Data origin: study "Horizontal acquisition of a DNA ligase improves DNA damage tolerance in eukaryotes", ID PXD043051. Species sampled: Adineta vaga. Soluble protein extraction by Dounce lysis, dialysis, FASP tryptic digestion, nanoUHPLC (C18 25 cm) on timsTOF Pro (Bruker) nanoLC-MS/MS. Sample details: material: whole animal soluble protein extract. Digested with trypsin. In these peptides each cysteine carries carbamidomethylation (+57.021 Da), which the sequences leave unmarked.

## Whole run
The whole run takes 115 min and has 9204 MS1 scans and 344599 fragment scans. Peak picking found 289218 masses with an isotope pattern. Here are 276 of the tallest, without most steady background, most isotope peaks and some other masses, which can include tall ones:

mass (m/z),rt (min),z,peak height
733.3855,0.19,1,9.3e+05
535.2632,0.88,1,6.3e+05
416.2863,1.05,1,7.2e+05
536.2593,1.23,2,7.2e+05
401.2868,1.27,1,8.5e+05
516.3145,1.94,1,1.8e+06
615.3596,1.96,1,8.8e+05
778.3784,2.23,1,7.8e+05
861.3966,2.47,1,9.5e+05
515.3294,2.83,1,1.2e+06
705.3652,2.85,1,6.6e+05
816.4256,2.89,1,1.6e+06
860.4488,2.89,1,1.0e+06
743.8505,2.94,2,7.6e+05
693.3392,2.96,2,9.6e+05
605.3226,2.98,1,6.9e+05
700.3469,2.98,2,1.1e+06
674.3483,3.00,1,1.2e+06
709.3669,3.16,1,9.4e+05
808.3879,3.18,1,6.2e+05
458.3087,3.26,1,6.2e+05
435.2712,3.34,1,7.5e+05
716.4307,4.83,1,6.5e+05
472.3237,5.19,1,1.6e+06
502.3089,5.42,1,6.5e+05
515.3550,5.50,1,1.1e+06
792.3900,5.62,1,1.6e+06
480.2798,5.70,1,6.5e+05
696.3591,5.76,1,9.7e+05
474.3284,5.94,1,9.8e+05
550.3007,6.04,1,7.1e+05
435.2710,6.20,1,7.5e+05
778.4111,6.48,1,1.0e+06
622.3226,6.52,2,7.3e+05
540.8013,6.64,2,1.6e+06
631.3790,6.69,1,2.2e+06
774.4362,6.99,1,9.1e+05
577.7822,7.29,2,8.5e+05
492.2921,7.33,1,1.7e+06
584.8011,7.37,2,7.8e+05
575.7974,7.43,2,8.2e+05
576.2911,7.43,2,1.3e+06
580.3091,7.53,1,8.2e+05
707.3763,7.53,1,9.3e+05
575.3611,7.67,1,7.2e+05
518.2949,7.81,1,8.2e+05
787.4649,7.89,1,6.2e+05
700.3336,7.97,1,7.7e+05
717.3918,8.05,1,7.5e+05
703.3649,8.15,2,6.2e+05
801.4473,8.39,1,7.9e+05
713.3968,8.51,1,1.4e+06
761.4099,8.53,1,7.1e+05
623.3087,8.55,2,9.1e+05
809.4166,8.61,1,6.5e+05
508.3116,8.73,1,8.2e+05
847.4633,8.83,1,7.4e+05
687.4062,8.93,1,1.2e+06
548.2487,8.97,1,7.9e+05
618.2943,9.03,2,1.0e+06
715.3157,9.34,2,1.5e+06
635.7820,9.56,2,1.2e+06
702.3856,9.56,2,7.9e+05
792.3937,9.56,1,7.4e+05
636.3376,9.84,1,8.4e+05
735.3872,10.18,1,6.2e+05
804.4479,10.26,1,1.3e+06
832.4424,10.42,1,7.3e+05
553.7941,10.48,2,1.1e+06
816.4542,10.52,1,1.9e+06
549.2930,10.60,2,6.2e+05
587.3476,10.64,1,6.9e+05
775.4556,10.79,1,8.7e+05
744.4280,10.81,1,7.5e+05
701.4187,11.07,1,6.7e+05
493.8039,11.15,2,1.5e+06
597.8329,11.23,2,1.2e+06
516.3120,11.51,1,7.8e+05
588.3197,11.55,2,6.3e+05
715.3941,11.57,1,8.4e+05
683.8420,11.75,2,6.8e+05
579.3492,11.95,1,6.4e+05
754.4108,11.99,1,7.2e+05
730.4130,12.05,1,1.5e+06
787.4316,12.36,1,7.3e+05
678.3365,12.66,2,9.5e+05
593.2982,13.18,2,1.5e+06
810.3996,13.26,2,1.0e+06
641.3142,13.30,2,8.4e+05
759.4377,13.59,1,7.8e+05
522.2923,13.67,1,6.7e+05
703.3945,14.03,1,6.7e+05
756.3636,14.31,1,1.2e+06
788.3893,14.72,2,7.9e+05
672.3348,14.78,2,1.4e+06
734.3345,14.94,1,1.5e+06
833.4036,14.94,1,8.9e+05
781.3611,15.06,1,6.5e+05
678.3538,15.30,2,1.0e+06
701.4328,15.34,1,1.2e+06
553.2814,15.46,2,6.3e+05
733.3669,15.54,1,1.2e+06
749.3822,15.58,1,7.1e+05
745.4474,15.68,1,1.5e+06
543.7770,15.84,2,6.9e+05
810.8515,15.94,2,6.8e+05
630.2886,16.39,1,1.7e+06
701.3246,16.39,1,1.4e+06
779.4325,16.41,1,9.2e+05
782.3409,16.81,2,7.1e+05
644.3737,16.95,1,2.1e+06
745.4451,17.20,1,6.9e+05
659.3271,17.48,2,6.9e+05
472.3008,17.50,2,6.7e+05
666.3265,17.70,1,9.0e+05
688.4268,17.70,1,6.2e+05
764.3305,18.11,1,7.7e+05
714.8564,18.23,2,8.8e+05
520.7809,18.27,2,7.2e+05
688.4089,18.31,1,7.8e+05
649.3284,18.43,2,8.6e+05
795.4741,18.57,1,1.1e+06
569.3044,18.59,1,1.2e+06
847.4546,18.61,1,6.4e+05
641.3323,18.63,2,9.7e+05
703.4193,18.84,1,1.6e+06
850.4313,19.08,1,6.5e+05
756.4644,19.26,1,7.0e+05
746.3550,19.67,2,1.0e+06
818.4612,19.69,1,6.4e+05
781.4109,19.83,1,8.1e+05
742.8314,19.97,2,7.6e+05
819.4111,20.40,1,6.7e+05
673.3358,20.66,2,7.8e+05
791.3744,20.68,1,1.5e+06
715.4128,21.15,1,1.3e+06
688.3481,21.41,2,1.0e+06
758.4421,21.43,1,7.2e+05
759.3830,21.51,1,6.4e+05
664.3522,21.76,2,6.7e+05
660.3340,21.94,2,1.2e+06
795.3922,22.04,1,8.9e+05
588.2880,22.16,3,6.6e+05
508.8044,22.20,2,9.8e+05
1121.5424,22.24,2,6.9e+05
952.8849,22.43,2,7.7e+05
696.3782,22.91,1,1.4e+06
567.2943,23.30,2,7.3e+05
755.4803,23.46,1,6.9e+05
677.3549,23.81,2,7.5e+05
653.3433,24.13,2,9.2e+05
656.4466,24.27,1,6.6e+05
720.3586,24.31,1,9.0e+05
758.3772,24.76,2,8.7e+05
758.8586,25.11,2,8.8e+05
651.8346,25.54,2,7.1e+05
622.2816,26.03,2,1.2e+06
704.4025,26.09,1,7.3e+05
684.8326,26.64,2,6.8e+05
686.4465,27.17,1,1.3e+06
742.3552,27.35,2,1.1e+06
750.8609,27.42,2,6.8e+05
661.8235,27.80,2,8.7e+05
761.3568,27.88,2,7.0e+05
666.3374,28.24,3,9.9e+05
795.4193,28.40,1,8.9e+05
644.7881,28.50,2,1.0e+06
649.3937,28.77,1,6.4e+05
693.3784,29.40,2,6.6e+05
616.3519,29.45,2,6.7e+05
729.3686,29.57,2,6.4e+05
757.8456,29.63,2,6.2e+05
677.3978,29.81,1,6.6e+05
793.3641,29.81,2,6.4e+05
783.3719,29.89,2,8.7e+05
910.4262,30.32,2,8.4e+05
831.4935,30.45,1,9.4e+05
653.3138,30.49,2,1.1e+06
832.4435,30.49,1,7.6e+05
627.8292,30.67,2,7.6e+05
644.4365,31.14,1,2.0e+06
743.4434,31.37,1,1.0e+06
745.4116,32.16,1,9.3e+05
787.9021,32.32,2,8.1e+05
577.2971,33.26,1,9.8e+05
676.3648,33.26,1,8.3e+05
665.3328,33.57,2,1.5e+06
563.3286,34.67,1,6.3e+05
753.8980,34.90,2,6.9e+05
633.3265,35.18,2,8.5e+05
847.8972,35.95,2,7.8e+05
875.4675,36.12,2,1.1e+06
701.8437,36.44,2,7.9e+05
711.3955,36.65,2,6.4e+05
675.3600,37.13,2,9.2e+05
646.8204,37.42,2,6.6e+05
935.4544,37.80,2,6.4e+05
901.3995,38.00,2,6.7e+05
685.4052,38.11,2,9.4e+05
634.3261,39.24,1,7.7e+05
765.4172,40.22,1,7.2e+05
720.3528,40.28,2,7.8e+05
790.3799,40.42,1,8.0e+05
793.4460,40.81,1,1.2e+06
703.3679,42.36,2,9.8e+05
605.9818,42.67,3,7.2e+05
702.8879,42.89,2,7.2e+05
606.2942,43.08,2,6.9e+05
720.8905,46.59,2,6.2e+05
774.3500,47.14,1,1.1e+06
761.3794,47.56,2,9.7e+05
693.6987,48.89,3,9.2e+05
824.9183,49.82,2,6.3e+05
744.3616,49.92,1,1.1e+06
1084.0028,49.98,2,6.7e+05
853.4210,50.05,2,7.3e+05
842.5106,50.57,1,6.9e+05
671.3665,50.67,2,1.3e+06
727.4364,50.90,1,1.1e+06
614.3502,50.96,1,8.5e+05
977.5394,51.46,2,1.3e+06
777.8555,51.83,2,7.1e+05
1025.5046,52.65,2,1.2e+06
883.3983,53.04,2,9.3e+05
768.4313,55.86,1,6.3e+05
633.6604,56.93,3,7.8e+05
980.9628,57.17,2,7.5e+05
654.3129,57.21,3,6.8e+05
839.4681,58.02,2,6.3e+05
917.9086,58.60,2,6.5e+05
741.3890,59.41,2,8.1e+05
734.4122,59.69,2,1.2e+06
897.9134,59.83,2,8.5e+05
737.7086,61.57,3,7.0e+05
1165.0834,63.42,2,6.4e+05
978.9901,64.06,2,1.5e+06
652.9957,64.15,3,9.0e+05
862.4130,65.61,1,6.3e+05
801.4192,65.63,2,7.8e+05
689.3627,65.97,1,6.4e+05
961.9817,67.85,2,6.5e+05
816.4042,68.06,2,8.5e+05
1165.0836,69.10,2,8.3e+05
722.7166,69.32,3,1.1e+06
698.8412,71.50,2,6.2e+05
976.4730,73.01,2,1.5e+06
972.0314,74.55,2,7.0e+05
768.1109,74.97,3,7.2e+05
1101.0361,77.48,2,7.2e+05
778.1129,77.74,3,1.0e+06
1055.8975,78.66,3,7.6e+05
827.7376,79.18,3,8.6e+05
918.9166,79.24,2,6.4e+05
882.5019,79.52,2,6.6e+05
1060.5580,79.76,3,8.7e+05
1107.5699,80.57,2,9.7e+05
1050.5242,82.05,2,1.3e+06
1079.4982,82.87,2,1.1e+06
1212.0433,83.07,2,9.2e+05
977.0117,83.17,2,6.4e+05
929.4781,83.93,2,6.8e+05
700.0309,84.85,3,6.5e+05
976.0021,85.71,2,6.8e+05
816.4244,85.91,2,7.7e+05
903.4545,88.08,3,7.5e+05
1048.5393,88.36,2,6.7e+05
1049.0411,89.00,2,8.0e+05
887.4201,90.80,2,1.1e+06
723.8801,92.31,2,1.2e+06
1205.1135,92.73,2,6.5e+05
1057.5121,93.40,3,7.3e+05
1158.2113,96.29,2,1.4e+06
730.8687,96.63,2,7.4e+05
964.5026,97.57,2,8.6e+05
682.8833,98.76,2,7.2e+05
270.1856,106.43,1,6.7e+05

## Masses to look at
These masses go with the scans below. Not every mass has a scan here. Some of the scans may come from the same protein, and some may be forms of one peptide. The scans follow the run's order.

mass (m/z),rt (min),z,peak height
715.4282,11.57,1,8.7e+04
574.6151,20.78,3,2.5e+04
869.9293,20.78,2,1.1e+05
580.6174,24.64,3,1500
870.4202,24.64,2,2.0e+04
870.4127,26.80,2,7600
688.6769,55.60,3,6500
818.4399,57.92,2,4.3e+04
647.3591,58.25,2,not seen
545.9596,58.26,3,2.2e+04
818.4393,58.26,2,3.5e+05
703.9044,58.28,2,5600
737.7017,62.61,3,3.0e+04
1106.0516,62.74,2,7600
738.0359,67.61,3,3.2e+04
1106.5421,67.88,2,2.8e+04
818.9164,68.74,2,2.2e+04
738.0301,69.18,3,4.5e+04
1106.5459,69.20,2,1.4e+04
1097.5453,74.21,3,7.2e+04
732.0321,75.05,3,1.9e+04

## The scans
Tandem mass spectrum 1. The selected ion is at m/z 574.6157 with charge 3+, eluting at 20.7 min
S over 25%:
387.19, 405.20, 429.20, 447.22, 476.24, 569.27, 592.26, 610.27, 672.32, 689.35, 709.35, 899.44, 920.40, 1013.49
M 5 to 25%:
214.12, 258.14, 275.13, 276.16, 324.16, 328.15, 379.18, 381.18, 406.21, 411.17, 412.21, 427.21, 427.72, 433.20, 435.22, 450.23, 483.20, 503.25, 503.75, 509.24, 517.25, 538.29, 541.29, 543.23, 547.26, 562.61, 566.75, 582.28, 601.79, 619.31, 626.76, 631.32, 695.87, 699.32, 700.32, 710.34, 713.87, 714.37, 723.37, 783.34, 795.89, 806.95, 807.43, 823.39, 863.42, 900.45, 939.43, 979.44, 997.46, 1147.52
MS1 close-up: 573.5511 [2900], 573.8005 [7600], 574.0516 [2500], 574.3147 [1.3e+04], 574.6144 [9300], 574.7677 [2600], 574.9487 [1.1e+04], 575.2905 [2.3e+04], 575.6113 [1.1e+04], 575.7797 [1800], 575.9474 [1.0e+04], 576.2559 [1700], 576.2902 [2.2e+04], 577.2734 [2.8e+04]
Likeliest peptide: HHATYVNN[-17.0265]LNVAEEK - more likely than not
From: Superoxide dismutase (EDS130_LOCUS14381, A0A814G004, Adineta ricciae), if the peptide is right
Interpreted peaks:
276.16	y2
405.20	y3
476.24	y4
689.35	y6
899.44	y8
450.23	y8^2+
1013.49	y9
275.13	b2
447.22	b4
610.27	b5
709.35	b6
823.39	b7
920.40	b8
517.25	b9^2+
1147.52	b10
258.14	y2-H2O
387.19	y3-H2O
672.32	y6-NH3
328.15	b3-H2O
429.20	b4-H2O
592.26	b5-H2O
582.28	a5
435.22	ATYV internal

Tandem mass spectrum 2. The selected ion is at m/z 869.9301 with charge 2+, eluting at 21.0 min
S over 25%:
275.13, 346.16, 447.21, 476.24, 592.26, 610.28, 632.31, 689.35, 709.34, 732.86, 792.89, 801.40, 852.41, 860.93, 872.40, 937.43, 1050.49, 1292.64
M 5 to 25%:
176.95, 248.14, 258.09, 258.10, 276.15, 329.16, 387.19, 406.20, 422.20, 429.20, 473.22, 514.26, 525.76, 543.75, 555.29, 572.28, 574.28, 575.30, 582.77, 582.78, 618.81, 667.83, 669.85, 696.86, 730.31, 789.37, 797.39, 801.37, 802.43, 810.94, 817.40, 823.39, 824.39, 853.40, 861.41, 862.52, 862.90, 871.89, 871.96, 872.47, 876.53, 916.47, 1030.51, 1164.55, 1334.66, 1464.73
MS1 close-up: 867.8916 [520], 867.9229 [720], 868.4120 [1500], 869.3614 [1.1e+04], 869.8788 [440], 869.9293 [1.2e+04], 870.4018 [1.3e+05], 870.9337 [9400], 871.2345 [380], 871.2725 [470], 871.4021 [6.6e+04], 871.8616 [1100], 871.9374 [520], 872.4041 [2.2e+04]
Likeliest peptide: HHATYVNNLNVAEEK - almost certain
From: Superoxide dismutase (EDS130_LOCUS14381, A0A814G004, Adineta ricciae)
Interpreted peaks:
276.15	y2
476.24	y4
575.30	y5
689.35	y6
802.43	y7
916.47	y8
1030.51	y9
1292.64	y11
1464.73	y13
732.86	y13^2+
801.40	y14^2+
275.13	b2
346.16	b3
447.21	b4
610.28	b5
709.34	b6
823.39	b7
937.43	b8
525.76	b9^2+
1164.55	b10
582.78	b10^2+
632.31	b11^2+
1334.66	b12
667.83	b12^2+
387.19	y3-H2O
792.89	y14-NH3^2+
429.20	b4-H2O
592.26	b5-H2O
574.28	b10-NH3^2+
860.93	p-H2O^2+
861.41	p-NH3^2+

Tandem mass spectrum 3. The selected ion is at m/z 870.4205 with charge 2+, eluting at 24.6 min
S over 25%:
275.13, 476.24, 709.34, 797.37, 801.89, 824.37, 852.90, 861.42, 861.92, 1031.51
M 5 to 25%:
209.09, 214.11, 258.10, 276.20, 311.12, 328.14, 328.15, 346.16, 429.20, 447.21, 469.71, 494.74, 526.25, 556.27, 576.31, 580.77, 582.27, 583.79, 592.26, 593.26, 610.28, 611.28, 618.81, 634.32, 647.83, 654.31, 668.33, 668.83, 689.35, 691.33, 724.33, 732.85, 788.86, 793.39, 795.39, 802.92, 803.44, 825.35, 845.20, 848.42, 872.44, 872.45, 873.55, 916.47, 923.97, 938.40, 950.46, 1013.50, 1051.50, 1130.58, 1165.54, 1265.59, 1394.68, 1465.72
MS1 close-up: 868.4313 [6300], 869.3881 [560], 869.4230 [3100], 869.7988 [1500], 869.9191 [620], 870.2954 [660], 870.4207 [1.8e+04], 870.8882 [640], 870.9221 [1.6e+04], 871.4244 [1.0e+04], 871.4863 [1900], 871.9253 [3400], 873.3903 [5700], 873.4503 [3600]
Relative to scan 2, the neutral mass is about 0.98 Da heavier. Shared peaks include scan 2's b2, b3, b4, b5, b6, y4, y6 and y8. Shifted by that mass, divided by the ion's charge: scan 2's b7 to 824.37, b8 to 938.40, b9^2+ to 526.25, b10 to 1165.54, b12^2+ to 668.33.
Likeliest peptide: HHATYVN[+0.9840]NLNVAEEK - almost certain
From: Superoxide dismutase (EDS130_LOCUS14381, A0A814G004, Adineta ricciae)
Interpreted peaks:
476.24	y4
689.35	y6
916.47	y8
1031.51	y9
1130.58	y10
1394.68	y12
1465.72	y13
801.89	y14^2+
275.13	b2
346.16	b3
447.21	b4
610.28	b5
709.34	b6
824.37	b7
938.40	b8
469.71	b8^2+
1051.50	b9
526.25	b9^2+
1165.54	b10
668.33	b12^2+
732.85	b13^2+
797.37	b14^2+
1013.50	y9-H2O
793.39	y14-NH3^2+
328.15	b3-H2O
429.20	b4-H2O
592.26	b5-H2O
691.33	b6-H2O
724.33	b13-NH3^2+
788.86	b14-NH3^2+
861.42	p-H2O^2+
861.92	p-NH3^2+
668.83	b12^2+ iso1

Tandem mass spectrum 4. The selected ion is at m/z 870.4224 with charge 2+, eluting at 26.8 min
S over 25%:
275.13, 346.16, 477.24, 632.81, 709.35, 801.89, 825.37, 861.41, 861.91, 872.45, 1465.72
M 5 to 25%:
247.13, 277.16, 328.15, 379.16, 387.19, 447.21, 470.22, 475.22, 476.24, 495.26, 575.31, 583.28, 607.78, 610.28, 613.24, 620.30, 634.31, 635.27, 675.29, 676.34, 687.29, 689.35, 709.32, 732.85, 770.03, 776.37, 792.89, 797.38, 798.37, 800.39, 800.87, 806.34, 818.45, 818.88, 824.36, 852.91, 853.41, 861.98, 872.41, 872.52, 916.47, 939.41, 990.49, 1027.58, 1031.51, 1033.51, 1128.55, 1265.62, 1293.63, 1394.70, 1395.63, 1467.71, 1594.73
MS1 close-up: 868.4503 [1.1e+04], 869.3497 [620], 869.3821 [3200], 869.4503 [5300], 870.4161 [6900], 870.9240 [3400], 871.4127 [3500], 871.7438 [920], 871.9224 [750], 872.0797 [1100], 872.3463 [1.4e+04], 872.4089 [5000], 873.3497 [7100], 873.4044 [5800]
The same precursor as scan 3, but 2 min later. Recurring here: scan 3's b14^2+, y4, y6, y8, y9, y12, y13 and y14^2+.
Likeliest peptide: HHATYVN[+0.9840]NLNVAEEK - almost certain
From: Superoxide dismutase (EDS130_LOCUS14381, A0A814G004, Adineta ricciae)
Interpreted peaks:
476.24	y4
575.31	y5
689.35	y6
916.47	y8
1031.51	y9
1293.63	y11
1394.70	y12
1465.72	y13
801.89	y14^2+
275.13	b2
346.16	b3
447.21	b4
610.28	b5
709.35	b6
824.36	b7
583.28	b10^2+
632.81	b11^2+
732.85	b13^2+
797.38	b14^2+
387.19	y3-H2O
792.89	y14-H2O^2+
328.15	b3-H2O
806.34	b7-H2O
247.13	a2
861.41	p-H2O^2+
861.91	p-NH3^2+

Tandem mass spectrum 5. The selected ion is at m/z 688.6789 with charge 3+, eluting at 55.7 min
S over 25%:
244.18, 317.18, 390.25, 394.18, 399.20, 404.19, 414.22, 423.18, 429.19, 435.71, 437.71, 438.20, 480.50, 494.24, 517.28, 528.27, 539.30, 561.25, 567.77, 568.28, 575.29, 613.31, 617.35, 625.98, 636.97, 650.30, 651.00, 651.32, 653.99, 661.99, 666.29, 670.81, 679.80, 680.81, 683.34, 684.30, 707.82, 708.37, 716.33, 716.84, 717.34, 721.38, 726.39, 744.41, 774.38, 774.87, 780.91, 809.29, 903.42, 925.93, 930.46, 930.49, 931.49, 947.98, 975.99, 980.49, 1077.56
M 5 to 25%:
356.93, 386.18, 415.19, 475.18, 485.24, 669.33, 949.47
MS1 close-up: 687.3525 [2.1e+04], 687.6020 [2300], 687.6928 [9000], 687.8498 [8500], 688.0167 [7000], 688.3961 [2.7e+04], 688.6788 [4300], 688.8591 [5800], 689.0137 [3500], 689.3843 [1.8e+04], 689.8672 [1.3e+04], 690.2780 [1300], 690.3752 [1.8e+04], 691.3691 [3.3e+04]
Likeliest peptide: NGGGHLNHSIFWQVLCPK - almost certain
From: Superoxide dismutase (EDS130_LOCUS14381, A0A814G004, Adineta ricciae)
Interpreted peaks:
404.19	y3
517.28	y4
744.41	y6
930.49	y7
1077.56	y8
423.18	b5
650.30	b7
394.18	b8^2+
437.71	b9^2+
494.24	b10^2+
567.77	b11^2+
774.38	b14^2+
429.19	b9-NH3^2+
485.24	b10-H2O^2+
716.33	b13-NH3^2+
414.22	WQV internal
568.28	b11^2+ iso1
716.84	b13-NH3^2+ iso1
717.34	b13-NH3^2+ iso2

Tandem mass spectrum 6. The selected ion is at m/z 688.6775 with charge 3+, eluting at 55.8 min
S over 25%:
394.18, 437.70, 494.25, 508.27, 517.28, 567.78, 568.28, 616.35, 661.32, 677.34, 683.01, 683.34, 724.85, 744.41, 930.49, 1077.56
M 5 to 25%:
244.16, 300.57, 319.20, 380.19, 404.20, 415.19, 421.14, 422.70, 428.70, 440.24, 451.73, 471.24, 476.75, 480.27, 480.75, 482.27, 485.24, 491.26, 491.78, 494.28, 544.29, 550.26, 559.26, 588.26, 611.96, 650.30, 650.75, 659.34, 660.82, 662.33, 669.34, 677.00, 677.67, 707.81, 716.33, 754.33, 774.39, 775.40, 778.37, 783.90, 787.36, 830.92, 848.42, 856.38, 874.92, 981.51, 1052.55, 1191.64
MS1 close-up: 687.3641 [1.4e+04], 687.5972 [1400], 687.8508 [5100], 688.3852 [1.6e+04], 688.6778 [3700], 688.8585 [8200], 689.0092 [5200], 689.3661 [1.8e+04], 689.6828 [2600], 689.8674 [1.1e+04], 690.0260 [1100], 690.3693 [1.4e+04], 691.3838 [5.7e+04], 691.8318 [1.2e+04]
Same precursor as scan 5 and at about the same time. The peaks in common include that scan's b10^2+, b11^2+, b14^2+, y3, y4, y6, y7 and y8.
Likeliest peptide: NGGGHLNHSIFWQVLCPK - almost certain
From: Superoxide dismutase (EDS130_LOCUS14381, A0A814G004, Adineta ricciae)
Interpreted peaks:
244.16	y2
404.20	y3
517.28	y4
616.35	y5
744.41	y6
930.49	y7
1077.56	y8
650.30	b7
787.36	b8
394.18	b8^2+
437.70	b9^2+
494.25	b10^2+
567.78	b11^2+
660.82	b12^2+
724.85	b13^2+
774.39	b14^2+
830.92	b15^2+
856.38	b9-H2O
428.70	b9-H2O^2+
485.24	b10-H2O^2+
559.26	b11-NH3^2+
716.33	b13-NH3^2+
683.01	p-NH3^3+
568.28	b11^2+ iso1
661.32	b12^2+ iso1
683.34	p-NH3^3+ iso1

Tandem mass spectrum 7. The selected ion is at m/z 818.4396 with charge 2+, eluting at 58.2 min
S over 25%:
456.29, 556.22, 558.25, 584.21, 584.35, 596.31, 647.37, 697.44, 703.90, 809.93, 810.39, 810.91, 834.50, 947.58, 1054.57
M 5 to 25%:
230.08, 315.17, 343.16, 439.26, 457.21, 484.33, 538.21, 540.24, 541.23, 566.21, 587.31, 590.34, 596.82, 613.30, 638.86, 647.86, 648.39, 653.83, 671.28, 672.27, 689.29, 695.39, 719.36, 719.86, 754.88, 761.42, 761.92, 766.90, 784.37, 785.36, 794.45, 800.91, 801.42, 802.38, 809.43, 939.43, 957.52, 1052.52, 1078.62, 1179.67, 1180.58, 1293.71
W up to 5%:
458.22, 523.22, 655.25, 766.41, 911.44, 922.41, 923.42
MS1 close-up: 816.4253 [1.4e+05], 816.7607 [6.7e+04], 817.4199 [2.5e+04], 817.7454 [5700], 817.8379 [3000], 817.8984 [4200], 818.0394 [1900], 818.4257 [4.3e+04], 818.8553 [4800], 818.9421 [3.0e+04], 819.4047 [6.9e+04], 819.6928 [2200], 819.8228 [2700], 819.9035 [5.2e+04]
Likeliest peptide: NDLNTMIHLQPAIR - almost certain
From: Superoxide dismutase (EDS130_LOCUS14381, A0A814G004, Adineta ricciae)
Interpreted peaks:
456.29	y4
584.35	y5
697.44	y6
834.50	y7
947.58	y8
1078.62	y9
1179.67	y10
590.34	y10^2+
1293.71	y11
703.90	y12^2+
761.42	y13^2+
230.08	b2
343.16	b3
457.21	b4
558.25	b5
689.29	b6
802.38	b7
939.43	b8
1052.52	b9
1180.58	b10
439.26	y4-NH3
695.39	y12-NH3^2+
540.24	b5-H2O
541.23	b5-NH3
671.28	b6-H2O
672.27	b6-NH3
784.37	b7-H2O
785.36	b7-NH3
922.41	b8-NH3
315.17	a3
911.44	a8
809.43	p-H2O^2+
809.93	p-NH3^2+
761.92	y13^2+ iso1
923.42	b8-NH3 iso1
Likely also present: EAMDHPYFYPIVR, charge 2, m/z 819.40; its peaks: y4 484.33, b5 584.21, y6 794.45, y7 957.52, y8 1054.57

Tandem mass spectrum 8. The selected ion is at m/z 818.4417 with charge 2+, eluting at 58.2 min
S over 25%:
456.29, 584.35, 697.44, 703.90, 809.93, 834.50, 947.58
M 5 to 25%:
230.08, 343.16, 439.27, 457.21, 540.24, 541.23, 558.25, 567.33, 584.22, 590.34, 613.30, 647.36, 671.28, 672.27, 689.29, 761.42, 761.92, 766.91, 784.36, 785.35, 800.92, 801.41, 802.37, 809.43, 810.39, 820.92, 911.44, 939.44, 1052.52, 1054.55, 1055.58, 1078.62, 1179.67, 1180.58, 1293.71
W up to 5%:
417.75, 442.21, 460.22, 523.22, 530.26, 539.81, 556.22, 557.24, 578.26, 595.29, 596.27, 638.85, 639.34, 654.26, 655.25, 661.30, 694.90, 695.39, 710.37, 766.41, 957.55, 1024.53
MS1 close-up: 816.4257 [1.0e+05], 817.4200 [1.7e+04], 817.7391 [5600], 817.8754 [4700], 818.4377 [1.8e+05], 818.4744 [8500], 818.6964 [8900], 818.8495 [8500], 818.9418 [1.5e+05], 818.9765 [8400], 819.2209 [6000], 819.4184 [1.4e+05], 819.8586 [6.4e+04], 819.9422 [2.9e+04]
Same precursor as scan 7 and at about the same time. Shared peaks include that scan's y7, y8, y9, y10, y10^2+, y11, y12^2+ and y13^2+.
Likeliest peptide: NDLNTMIHLQPAIR - almost certain
From: Superoxide dismutase (EDS130_LOCUS14381, A0A814G004, Adineta ricciae)
Interpreted peaks:
456.29	y4
584.35	y5
697.44	y6
834.50	y7
417.75	y7^2+
947.58	y8
1078.62	y9
539.81	y9^2+
1179.67	y10
590.34	y10^2+
1293.71	y11
647.36	y11^2+
703.90	y12^2+
761.42	y13^2+
230.08	b2
343.16	b3
457.21	b4
558.25	b5
689.29	b6
802.37	b7
939.44	b8
1052.52	b9
1180.58	b10
439.27	y4-NH3
567.33	y5-NH3
694.90	y12-H2O^2+
695.39	y12-NH3^2+
540.24	b5-H2O
671.28	b6-H2O
672.27	b6-NH3
784.36	b7-H2O
785.35	b7-NH3
530.26	a5
661.30	a6
911.44	a8
1024.53	a9
809.43	p-H2O^2+
809.93	p-NH3^2+
460.22	LNTM internal
761.92	y13^2+ iso1

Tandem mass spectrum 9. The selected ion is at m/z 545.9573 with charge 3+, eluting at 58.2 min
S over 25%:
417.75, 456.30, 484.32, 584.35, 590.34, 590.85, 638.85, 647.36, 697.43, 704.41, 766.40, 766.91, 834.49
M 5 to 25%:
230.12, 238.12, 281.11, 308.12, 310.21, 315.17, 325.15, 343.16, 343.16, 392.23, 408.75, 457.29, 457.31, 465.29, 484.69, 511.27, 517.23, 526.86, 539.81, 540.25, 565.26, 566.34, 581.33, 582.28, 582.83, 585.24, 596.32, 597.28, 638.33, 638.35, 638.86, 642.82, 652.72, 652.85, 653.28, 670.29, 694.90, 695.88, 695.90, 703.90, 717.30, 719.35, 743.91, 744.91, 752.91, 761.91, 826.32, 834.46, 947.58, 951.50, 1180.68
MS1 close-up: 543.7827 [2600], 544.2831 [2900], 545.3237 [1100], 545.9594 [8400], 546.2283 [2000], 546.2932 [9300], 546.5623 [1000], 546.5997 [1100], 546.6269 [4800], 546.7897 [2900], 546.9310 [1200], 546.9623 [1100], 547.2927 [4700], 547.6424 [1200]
Same neutral mass as scan 7, at another charge and at about the same time. Recurring here: scan 7's b3, y4, y5, y6, y7, y8, y10^2+ and y12^2+.
Likeliest peptide: NDLNTMIHLQPAIR - almost certain
From: Superoxide dismutase (EDS130_LOCUS14381, A0A814G004, Adineta ricciae)
Interpreted peaks:
456.30	y4
584.35	y5
697.43	y6
834.49	y7
417.75	y7^2+
947.58	y8
539.81	y9^2+
590.34	y10^2+
647.36	y11^2+
703.90	y12^2+
343.16	b3
581.33	y10-H2O^2+
638.35	y11-H2O^2+
638.85	y11-NH3^2+
694.90	y12-H2O^2+
752.91	y13-NH3^2+
325.15	b3-H2O
540.25	b5-H2O
582.28	b10-NH3^2+
315.17	a3

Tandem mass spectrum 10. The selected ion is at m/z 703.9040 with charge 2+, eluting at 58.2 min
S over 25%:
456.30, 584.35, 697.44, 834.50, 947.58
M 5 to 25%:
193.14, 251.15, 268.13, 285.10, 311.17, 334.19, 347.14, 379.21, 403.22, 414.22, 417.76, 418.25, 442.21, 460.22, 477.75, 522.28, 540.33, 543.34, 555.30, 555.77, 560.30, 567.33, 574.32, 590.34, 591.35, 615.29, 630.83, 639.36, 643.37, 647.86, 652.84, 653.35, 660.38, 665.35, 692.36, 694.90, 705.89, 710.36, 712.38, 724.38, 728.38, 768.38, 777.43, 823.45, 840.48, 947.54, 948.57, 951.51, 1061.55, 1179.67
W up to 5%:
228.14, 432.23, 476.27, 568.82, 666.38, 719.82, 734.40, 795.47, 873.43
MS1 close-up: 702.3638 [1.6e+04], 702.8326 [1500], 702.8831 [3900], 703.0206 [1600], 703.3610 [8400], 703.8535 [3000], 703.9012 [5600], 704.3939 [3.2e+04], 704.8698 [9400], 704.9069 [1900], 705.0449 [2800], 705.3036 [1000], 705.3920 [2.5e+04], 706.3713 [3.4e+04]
Against scan 9, the neutral mass is about 229.06 Da lighter. Recurring here: that scan's y4, y5, y6, y7, y7^2+, y8 and y10^2+.
Likeliest peptide: LNTMIHLQPAIR - almost certain
From: Superoxide dismutase (EDS130_LOCUS14381, A0A814G004, Adineta ricciae)
Interpreted peaks:
456.30	y4
584.35	y5
697.44	y6
834.50	y7
417.76	y7^2+
947.58	y8
1179.67	y10
590.34	y10^2+
228.14	b2
460.22	b4
710.36	b6
823.45	b7
951.51	b8
560.30	b10^2+
567.33	y5-NH3
311.17	b3-H2O
442.21	b4-H2O
555.30	b5-H2O
692.36	b6-H2O
403.22	b7-H2O^2+
432.23	a4
694.90	p-H2O^2+
251.15	IH internal
347.14	NTM internal
379.21	HLQ internal

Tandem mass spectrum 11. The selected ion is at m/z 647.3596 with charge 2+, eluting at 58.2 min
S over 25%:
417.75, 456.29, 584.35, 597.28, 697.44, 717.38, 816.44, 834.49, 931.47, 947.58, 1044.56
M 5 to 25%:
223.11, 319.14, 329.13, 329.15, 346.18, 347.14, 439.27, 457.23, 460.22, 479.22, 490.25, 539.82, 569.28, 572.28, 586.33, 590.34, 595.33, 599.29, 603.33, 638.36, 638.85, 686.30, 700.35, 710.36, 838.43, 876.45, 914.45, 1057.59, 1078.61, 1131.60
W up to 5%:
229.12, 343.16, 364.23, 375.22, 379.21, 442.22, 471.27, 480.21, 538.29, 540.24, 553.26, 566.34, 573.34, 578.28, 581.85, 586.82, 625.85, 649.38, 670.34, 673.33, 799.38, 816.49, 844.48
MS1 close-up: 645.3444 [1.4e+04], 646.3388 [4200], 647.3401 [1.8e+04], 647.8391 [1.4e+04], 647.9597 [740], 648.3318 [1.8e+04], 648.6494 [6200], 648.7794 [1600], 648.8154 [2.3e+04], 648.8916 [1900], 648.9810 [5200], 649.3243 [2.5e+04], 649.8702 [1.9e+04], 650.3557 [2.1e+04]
Against scan 10, the neutral mass is about 113.09 Da lighter. The peaks in common include that scan's y4, y5, y6, y7, y7^2+, y8 and y10^2+. Shifted by that mass: that scan's b4 to 347.14 (b3 here), b6 to 597.28 (b5 here), b7 to 710.36 (b6 here), b8 to 838.43 (b7 here).
Likeliest peptide: NTMIHLQPAIR - almost certain
From: Superoxide dismutase (EDS130_LOCUS14381, A0A814G004, Adineta ricciae)
Interpreted peaks:
456.29	y4
584.35	y5
697.44	y6
834.49	y7
417.75	y7^2+
947.58	y8
1078.61	y9
539.82	y9^2+
590.34	y10^2+
347.14	b3
460.22	b4
597.28	b5
710.36	b6
838.43	b7
439.27	y4-NH3
329.13	b3-H2O
442.22	b4-H2O
319.14	a3
569.28	a5
638.36	p-H2O^2+
638.85	p-NH3^2+
364.23	IHL internal
379.21	HLQ internal

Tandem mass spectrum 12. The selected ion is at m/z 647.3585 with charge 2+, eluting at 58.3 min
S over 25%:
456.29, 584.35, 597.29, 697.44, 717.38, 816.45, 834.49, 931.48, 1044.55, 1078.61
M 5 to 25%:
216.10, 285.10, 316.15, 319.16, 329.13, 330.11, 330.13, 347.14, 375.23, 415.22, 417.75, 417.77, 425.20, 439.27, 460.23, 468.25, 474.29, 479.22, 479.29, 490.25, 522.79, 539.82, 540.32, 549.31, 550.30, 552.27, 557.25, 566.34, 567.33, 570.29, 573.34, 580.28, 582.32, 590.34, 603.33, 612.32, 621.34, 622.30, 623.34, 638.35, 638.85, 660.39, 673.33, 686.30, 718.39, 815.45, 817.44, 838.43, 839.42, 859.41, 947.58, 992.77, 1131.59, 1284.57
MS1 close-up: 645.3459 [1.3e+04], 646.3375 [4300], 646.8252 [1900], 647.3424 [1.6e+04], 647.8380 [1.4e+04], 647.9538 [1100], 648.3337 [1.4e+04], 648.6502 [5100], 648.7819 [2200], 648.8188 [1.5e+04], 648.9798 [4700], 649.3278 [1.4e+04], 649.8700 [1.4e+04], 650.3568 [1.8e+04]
Same precursor as scan 11 and at about the same time. Recurring here: that scan's y5, y6, y7, y7^2+, y8, y9, y9^2+ and y10^2+.
Likeliest peptide: NTMIHLQPAIR - almost certain
From: Superoxide dismutase (EDS130_LOCUS14381, A0A814G004, Adineta ricciae)
Interpreted peaks:
456.29	y4
584.35	y5
697.44	y6
834.49	y7
417.75	y7^2+
947.58	y8
474.29	y8^2+
1078.61	y9
539.82	y9^2+
590.34	y10^2+
216.10	b2
347.14	b3
460.23	b4
597.29	b5
838.43	b7
468.25	b8^2+
439.27	y4-NH3
567.33	y5-NH3
329.13	b3-H2O
330.11	b3-NH3
638.35	p-H2O^2+
638.85	p-NH3^2+

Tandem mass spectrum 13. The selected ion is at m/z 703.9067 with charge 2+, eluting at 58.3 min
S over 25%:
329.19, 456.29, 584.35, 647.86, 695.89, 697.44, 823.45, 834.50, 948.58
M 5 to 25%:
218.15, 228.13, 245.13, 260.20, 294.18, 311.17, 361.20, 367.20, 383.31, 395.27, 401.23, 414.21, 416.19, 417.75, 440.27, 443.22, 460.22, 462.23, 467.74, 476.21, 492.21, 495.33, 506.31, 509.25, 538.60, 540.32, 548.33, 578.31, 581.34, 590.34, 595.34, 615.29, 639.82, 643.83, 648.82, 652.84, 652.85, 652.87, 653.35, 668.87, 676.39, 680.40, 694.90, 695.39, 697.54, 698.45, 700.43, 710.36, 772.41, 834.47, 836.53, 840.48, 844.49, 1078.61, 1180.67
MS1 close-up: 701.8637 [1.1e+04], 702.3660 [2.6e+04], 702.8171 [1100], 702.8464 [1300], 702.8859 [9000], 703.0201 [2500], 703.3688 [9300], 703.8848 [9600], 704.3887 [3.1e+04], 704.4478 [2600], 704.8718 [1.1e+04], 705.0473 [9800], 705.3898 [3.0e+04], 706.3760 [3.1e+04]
The same precursor as scan 10 and at about the same time. Shared peaks include scan 10's b6, b7, y4, y5, y6, y7, y7^2+ and y10^2+.
Likeliest peptide: LNTMIHLQPAIR - almost certain
From: Superoxide dismutase (EDS130_LOCUS14381, A0A814G004, Adineta ricciae)
Interpreted peaks:
456.29	y4
584.35	y5
697.44	y6
834.50	y7
417.75	y7^2+
1078.61	y9
590.34	y10^2+
228.13	b2
329.19	b3
460.22	b4
710.36	b6
823.45	b7
680.40	y6-NH3
581.34	y10-H2O^2+
311.17	b3-H2O
467.74	b8-NH3^2+
694.90	p-H2O^2+
695.39	p-NH3^2+
245.13	MI internal

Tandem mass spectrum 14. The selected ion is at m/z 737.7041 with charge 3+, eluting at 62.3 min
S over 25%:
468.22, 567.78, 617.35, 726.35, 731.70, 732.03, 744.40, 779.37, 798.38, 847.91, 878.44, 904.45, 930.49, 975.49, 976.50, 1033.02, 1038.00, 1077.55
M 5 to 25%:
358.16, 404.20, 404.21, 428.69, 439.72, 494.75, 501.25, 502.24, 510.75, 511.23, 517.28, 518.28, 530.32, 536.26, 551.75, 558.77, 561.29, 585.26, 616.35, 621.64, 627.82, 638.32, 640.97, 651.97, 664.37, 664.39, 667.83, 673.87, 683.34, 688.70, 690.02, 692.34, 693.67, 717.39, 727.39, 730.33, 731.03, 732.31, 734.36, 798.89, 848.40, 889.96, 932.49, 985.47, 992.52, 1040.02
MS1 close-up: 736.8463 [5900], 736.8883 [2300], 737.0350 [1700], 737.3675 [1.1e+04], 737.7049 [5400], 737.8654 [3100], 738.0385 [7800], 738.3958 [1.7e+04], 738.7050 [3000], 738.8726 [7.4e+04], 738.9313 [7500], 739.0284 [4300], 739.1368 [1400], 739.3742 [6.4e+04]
Against scan 5, this peptide measures about 147.08 Da heavier. Shared peaks include scan 5's y3, y4, y6, y7 and y8. Moved by the same mass, divided by the ion's charge: scan 5's b10^2+ to 567.78 (b11^2+ here), b14^2+ to 847.91 (b15^2+ here).
Likeliest peptide: FNGGGHLNHSIFWQVLCPK - almost certain
From: Superoxide dismutase (EDS130_LOCUS14381, A0A814G004, Adineta ricciae)
Interpreted peaks:
404.20	y3
517.28	y4
616.35	y5
744.40	y6
930.49	y7
1077.55	y8
889.96	y14^2+
975.49	y17^2+
683.34	b7
511.23	b10^2+
567.78	b11^2+
734.36	b13^2+
798.38	b14^2+
847.91	b15^2+
904.45	b16^2+
727.39	y6-NH3
779.37	b8-H2O
502.24	b10-H2O^2+
558.77	b11-H2O^2+
731.70	p-H2O^3+
732.03	p-NH3^3+
501.25	QVLC internal

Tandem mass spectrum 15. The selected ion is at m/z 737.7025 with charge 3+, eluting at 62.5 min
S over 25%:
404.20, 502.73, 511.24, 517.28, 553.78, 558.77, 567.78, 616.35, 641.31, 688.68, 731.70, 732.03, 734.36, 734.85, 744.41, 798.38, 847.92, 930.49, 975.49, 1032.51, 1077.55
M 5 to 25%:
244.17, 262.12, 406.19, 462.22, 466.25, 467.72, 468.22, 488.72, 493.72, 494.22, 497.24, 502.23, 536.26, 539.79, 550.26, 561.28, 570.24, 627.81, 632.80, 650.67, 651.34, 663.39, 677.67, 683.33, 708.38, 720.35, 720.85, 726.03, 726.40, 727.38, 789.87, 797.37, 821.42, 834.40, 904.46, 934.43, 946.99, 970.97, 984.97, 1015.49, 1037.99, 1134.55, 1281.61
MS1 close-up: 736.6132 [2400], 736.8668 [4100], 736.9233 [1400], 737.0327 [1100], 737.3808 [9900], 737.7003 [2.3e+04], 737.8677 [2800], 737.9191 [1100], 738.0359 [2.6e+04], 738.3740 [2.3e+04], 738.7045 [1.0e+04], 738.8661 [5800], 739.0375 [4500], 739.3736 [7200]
The same precursor as scan 14 and at about the same time. The peaks in common include that scan's b16^2+, y3, y4, y5, y6, y7, y8 and y17^2+.
Likeliest peptide: FNGGGHLNHSIFWQVLCPK - almost certain
From: Superoxide dismutase (EDS130_LOCUS14381, A0A814G004, Adineta ricciae)
Interpreted peaks:
244.17	y2
404.20	y3
517.28	y4
616.35	y5
744.41	y6
930.49	y7
1077.55	y8
821.42	y13^2+
946.99	y16^2+
975.49	y17^2+
650.67	y17^3+
1032.51	y18^2+
688.68	y18^3+
262.12	b2
570.24	b6
683.33	b7
797.37	b8
934.43	b9
467.72	b9^2+
511.24	b10^2+
1134.55	b11
567.78	b11^2+
1281.61	b12
641.31	b12^2+
734.36	b13^2+
798.38	b14^2+
847.92	b15^2+
904.46	b16^2+
727.38	y6-NH3
502.23	b10-H2O^2+
502.73	b10-NH3^2+
558.77	b11-H2O^2+
632.80	b12-NH3^2+
789.87	b14-NH3^2+
731.70	p-H2O^3+
732.03	p-NH3^3+
462.22	FWQ internal
561.28	FWQV internal

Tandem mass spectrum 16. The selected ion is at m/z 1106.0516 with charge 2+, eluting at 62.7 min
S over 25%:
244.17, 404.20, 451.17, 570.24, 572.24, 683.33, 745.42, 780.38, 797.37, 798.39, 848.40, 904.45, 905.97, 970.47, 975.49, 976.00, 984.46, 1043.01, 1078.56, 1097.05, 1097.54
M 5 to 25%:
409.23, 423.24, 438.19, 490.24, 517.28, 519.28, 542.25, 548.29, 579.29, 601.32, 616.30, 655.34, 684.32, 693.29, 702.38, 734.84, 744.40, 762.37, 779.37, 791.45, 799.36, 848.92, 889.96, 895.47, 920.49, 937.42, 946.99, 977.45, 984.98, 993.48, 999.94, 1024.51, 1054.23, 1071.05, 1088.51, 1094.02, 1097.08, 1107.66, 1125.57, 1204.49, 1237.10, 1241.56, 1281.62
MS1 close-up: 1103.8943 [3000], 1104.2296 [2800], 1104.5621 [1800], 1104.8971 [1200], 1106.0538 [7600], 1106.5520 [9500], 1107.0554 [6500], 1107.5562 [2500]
The same neutral mass as scan 14, in a different charge state and at about the same time. The peaks in common include that scan's b7, b14^2+, b16^2+, y3, y4, y6, y14^2+ and y17^2+.
Likeliest peptide: FNGGGHLNHSIFWQVLCPK - almost certain
From: Superoxide dismutase (EDS130_LOCUS14381, A0A814G004, Adineta ricciae)
Interpreted peaks:
244.17	y2
404.20	y3
517.28	y4
744.40	y6
889.96	y14^2+
946.99	y16^2+
975.49	y17^2+
570.24	b6
683.33	b7
797.37	b8
1281.62	b12
798.39	b14^2+
904.45	b16^2+
984.46	b17^2+
779.37	b8-H2O
1097.05	p-H2O^2+
1097.54	p-NH3^2+

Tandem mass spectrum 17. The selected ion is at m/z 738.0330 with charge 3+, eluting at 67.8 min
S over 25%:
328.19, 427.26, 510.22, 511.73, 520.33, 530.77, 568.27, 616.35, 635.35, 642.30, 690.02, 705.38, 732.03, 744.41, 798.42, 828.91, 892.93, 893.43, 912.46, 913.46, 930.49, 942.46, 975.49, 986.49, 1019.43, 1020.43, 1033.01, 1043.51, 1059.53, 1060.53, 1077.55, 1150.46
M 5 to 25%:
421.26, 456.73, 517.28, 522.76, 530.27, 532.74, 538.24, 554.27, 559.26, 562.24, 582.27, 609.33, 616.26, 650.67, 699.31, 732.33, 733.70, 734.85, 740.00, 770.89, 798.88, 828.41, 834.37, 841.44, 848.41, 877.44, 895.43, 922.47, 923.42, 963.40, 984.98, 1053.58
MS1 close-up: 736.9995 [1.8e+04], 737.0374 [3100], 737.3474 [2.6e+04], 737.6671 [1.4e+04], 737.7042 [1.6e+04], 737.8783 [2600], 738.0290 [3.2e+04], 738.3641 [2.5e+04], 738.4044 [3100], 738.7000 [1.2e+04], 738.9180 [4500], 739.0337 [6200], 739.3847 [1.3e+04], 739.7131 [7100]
Against scan 14, the neutral mass is about 0.99 Da heavier. Shared peaks include that scan's y4, y5, y6, y7, y8 and y17^2+. Shifted by that mass, divided by the ion's charge: scan 14's b10^2+ to 511.73, b11^2+ to 568.27, b13^2+ to 734.85, b14^2+ to 798.88, b15^2+ to 848.41.
Likeliest peptide: FN[+0.9840]GGGHLNHSIFWQVLCPK - almost certain
From: Superoxide dismutase (EDS130_LOCUS14381, A0A814G004, Adineta ricciae)
Interpreted peaks:
517.28	y4
616.35	y5
744.41	y6
930.49	y7
1077.55	y8
975.49	y17^2+
650.67	y17^3+
1033.01	y18^2+
511.73	b10^2+
568.27	b11^2+
734.85	b13^2+
798.88	b14^2+
848.41	b15^2+
984.98	b17^2+
913.46	y7-NH3
1060.53	y8-NH3
530.77	y8-NH3^2+
559.26	b11-H2O^2+
732.03	p-H2O^3+

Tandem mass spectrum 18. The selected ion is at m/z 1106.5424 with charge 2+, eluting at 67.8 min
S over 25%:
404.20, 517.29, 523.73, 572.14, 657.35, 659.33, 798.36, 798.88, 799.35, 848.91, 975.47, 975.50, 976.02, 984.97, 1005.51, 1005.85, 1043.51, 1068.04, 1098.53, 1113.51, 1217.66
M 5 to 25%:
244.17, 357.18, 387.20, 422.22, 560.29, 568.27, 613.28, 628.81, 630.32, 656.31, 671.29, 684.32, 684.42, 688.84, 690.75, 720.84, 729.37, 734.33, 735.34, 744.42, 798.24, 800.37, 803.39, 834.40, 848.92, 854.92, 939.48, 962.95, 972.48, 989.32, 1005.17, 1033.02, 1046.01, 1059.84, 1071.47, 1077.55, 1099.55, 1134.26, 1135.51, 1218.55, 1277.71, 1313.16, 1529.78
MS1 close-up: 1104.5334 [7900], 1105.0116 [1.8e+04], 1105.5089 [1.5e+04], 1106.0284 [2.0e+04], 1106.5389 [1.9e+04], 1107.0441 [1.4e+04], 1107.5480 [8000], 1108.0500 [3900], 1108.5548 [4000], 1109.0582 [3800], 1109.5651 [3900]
Same neutral mass as scan 17, in a different charge state and at about the same time. Recurring here: scan 17's b11^2+, b14^2+, b17^2+, y4, y6, y8, y17^2+ and y18^2+.
Likeliest peptide: FN[+0.9840]GGGHLNHSIFWQVLCPK - almost certain
From: Superoxide dismutase (EDS130_LOCUS14381, A0A814G004, Adineta ricciae)
Interpreted peaks:
244.17	y2
404.20	y3
517.29	y4
744.42	y6
1077.55	y8
975.50	y17^2+
1033.02	y18^2+
684.32	b7
798.36	b8
568.27	b11^2+
798.88	b14^2+
984.97	b17^2+
422.22	GHLN internal

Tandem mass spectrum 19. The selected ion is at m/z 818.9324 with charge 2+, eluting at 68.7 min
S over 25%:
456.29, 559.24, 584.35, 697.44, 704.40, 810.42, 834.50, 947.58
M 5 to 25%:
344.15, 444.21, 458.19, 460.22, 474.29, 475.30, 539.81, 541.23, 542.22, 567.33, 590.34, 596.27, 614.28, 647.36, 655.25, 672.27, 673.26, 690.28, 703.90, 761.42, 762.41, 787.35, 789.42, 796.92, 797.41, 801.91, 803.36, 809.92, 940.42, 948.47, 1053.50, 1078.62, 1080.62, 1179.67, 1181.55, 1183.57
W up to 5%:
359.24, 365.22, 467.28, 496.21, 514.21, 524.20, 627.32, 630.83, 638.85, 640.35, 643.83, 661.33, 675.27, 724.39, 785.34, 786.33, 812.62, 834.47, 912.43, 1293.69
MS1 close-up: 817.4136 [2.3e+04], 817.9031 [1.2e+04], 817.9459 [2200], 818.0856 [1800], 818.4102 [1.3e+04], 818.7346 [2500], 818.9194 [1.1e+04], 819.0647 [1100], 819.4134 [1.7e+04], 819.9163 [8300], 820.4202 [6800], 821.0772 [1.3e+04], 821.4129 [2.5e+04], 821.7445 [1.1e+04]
Against scan 8, the neutral mass is about 0.98 Da heavier. Recurring here: scan 8's y8, y9, y9^2+, y10, y10^2+, y11^2+, y12^2+ and y13^2+. Shifted by that mass: that scan's b3 to 344.15, b4 to 458.19, b5 to 559.24, b6 to 690.28, b7 to 803.36.
Likeliest peptide: N[+0.9840]DLNTMIHLQPAIR - almost certain
From: Superoxide dismutase (EDS130_LOCUS14381, A0A814G004, Adineta ricciae)
Interpreted peaks:
359.24	y3
456.29	y4
584.35	y5
697.44	y6
834.50	y7
947.58	y8
474.29	y8^2+
1078.62	y9
539.81	y9^2+
1179.67	y10
590.34	y10^2+
647.36	y11^2+
703.90	y12^2+
761.42	y13^2+
344.15	b3
458.19	b4
559.24	b5
690.28	b6
803.36	b7
940.42	b8
1053.50	b9
1181.55	b10
567.33	y5-NH3
638.85	y11-NH3^2+
541.23	b5-H2O
542.22	b5-NH3
672.27	b6-H2O
673.26	b6-NH3
786.33	b7-NH3
912.43	a8
809.92	p-H2O^2+
810.42	p-NH3^2+
444.21	DLNT internal
460.22	LNTM internal
704.40	y12^2+ iso1

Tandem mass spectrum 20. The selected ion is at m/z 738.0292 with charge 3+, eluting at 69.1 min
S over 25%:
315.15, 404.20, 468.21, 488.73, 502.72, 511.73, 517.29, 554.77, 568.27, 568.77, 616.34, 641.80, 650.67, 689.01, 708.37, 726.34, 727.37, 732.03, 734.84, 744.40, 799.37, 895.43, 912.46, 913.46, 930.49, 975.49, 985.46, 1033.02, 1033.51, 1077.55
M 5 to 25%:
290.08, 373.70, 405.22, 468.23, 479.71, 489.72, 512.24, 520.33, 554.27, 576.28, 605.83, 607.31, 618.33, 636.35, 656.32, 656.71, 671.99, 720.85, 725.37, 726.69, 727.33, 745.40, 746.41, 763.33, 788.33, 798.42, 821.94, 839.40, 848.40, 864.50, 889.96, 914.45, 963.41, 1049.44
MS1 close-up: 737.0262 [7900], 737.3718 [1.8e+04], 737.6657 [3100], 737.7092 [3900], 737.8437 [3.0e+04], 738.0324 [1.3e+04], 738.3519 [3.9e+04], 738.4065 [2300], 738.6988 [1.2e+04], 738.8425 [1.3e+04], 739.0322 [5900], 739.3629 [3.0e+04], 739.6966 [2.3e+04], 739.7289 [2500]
The same neutral mass as scan 18, at another charge. The peaks in common include that scan's b11^2+, y3, y4, y6, y8, y17^2+ and y18^2+.
Likeliest peptide: FN[+0.9840]GGGHLNHSIFWQVLCPK - highly likely
From: Superoxide dismutase (EDS130_LOCUS14381, A0A814G004, Adineta ricciae)
Interpreted peaks:
404.20	y3
517.29	y4
616.34	y5
744.40	y6
930.49	y7
1077.55	y8
889.96	y14^2+
975.49	y17^2+
650.67	y17^3+
1033.02	y18^2+
689.01	y18^3+
468.21	b9^2+
511.73	b10^2+
568.27	b11^2+
641.80	b12^2+
734.84	b13^2+
848.40	b15^2+
1033.51	b18^2+
727.37	y6-NH3
913.46	y7-NH3
502.72	b10-H2O^2+
726.34	b13-NH3^2+
839.40	b15-H2O^2+
732.03	p-H2O^3+
315.15	WQ internal

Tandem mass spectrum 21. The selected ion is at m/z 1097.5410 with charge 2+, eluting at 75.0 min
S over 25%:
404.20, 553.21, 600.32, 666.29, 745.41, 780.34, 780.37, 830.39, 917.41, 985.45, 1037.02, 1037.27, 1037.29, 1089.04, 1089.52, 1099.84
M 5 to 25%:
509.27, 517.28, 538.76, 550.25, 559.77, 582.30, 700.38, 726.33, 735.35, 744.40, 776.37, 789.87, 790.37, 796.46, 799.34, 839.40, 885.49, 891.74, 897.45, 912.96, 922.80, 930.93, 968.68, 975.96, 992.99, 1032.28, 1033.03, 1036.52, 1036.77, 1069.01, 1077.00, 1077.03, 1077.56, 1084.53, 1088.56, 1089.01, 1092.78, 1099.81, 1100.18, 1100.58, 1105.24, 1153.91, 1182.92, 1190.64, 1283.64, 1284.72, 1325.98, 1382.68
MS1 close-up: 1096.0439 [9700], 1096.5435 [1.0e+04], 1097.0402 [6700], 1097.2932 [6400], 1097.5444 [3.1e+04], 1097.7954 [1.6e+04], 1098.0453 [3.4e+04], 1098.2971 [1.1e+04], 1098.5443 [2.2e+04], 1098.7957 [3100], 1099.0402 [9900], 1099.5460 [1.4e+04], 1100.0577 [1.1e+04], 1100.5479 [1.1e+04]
Relative to scan 15, this peptide measures about 17.02 Da lighter. The peaks in common include that scan's y3, y4, y6 and y8. Shifted by that mass, divided by the ion's charge: scan 15's b6 to 553.21, b8 to 780.34, b9 to 917.41, b14^2+ to 789.87, b15^2+ to 839.40.
Likeliest peptide: FN[-17.0265]GGGHLNHSIFWQVLCPK - more likely than not
From: Superoxide dismutase (EDS130_LOCUS14381, A0A814G004, Adineta ricciae), if the peptide is right
Interpreted peaks:
404.20	y3
517.28	y4
744.40	y6
1077.56	y8
1190.64	y9
553.21	b6
666.29	b7
780.34	b8
917.41	b9
789.87	b14^2+
839.40	b15^2+
975.96	b17^2+
550.25	b11-H2O^2+
830.39	b15-H2O^2+
1089.01	p-NH3^2+
790.37	b14^2+ iso1
1089.52	p-NH3^2+ iso1

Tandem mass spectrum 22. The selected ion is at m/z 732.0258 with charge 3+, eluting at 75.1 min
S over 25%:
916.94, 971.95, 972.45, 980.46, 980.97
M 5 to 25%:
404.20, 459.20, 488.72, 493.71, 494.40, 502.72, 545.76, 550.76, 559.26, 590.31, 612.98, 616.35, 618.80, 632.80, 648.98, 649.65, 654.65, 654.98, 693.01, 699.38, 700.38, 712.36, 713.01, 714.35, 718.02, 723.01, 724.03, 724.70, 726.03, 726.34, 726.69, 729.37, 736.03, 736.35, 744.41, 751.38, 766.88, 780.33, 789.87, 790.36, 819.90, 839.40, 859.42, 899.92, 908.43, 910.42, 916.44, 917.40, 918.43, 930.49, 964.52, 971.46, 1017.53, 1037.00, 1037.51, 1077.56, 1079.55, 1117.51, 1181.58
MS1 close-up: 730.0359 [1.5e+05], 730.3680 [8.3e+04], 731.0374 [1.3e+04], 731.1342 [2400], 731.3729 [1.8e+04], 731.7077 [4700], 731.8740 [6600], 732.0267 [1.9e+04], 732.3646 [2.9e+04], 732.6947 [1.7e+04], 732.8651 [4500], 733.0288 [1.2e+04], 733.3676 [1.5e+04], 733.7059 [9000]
Likeliest peptide: FN[-17.0265]GGGHLNHSIFWQVLCPK - less likely; alternatively FNGGGHLN[-17.0265]HSIFWQVLCPK - less likely
The site of the modification is ambiguous.
From: Superoxide dismutase (EDS130_LOCUS14381, A0A814G004, Adineta ricciae), if the peptide is right
Interpreted peaks under the best match:
404.20	y3
616.35	y5
744.41	y6
930.49	y7
1077.56	y8
780.33	b8
917.40	b9
459.20	b9^2+
502.72	b10^2+
1117.51	b11
559.26	b11^2+
632.80	b12^2+
789.87	b14^2+
839.40	b15^2+
493.71	b10-H2O^2+
726.03	p-H2O^3+
790.36	b14^2+ iso1

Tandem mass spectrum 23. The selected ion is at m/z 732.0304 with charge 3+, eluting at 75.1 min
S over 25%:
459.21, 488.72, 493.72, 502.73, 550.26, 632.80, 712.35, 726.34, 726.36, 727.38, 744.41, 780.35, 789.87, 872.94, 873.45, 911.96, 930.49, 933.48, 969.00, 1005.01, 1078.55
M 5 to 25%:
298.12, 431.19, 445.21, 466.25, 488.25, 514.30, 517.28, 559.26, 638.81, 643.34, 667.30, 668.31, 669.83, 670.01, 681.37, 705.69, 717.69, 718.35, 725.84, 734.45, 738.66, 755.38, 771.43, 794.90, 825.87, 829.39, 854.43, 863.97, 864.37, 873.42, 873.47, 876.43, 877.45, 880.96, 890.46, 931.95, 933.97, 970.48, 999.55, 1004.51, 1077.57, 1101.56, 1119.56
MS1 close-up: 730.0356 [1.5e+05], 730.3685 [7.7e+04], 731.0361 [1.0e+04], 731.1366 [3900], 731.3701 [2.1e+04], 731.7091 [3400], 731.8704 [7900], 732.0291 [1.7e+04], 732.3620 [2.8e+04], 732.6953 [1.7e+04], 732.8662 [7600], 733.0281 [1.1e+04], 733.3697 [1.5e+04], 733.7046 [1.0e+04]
Likeliest peptide: FN[-17.0265]GGGHLNHSIFWQVLCPK - less likely; alternatively FNGGGHLN[-17.0265]HSIFWQVLCPK - less likely
The site of the modification is ambiguous.
From: Superoxide dismutase (EDS130_LOCUS14381, A0A814G004, Adineta ricciae), if the peptide is right
Interpreted peaks under the best match:
517.28	y4
744.41	y6
930.49	y7
1077.57	y8
780.35	b8
459.21	b9^2+
502.73	b10^2+
559.26	b11^2+
632.80	b12^2+
725.84	b13^2+
789.87	b14^2+
727.38	y6-NH3
880.96	y14-H2O^2+
493.72	b10-H2O^2+
550.26	b11-H2O^2+
726.34	p-NH3^3+

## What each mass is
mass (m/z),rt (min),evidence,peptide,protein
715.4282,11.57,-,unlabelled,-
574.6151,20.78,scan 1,HHATYVNN[-17.0265]LNVAEEK (uncertain),"Superoxide dismutase (A0A814G004), if the peptide is right"
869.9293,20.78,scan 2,HHATYVNNLNVAEEK,Superoxide dismutase (A0A814G004)
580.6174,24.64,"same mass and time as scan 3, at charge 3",HHATYVN[+0.9840]NLNVAEEK,Superoxide dismutase (A0A814G004)
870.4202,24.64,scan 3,HHATYVN[+0.9840]NLNVAEEK,Superoxide dismutase (A0A814G004)
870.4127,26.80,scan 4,HHATYVN[+0.9840]NLNVAEEK,Superoxide dismutase (A0A814G004)
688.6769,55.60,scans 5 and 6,NGGGHLNHSIFWQVLCPK,Superoxide dismutase (A0A814G004)
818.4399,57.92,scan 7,NDLNTMIHLQPAIR,Superoxide dismutase (A0A814G004)
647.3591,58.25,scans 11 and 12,NTMIHLQPAIR,Superoxide dismutase (A0A814G004)
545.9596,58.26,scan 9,NDLNTMIHLQPAIR,Superoxide dismutase (A0A814G004)
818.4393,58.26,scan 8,NDLNTMIHLQPAIR,Superoxide dismutase (A0A814G004)
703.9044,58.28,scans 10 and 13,LNTMIHLQPAIR,Superoxide dismutase (A0A814G004)
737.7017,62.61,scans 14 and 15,FNGGGHLNHSIFWQVLCPK,Superoxide dismutase (A0A814G004)
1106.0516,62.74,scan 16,FNGGGHLNHSIFWQVLCPK,Superoxide dismutase (A0A814G004)
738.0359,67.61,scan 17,FN[+0.9840]GGGHLNHSIFWQVLCPK,Superoxide dismutase (A0A814G004)
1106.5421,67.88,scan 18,FN[+0.9840]GGGHLNHSIFWQVLCPK,Superoxide dismutase (A0A814G004)
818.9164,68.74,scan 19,N[+0.9840]DLNTMIHLQPAIR,Superoxide dismutase (A0A814G004)
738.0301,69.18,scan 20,FN[+0.9840]GGGHLNHSIFWQVLCPK,Superoxide dismutase (A0A814G004)
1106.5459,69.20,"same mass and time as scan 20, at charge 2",FN[+0.9840]GGGHLNHSIFWQVLCPK,Superoxide dismutase (A0A814G004)
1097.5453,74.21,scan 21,FN[-17.0265]GGGHLNHSIFWQVLCPK (uncertain),"Superoxide dismutase (A0A814G004), if the peptide is right"
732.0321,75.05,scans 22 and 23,FN[-17.0265]GGGHLNHSIFWQVLCPK (only a guess),"Superoxide dismutase (A0A814G004), if the peptide is right"

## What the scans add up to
- Scans 2, 3, 4, 5, 6, 7, 8, 9, 10, 11, 12, 13, 14, 15, 16, 17, 18, 19 and 20: 6 peptides of Superoxide dismutase (EDS130_LOCUS14381, A0A814G004, Adineta ricciae). These scans cover residues 50-64 and 72-104 of its 218 residues. Scans 1, 21, 22 and 23 may belong here too.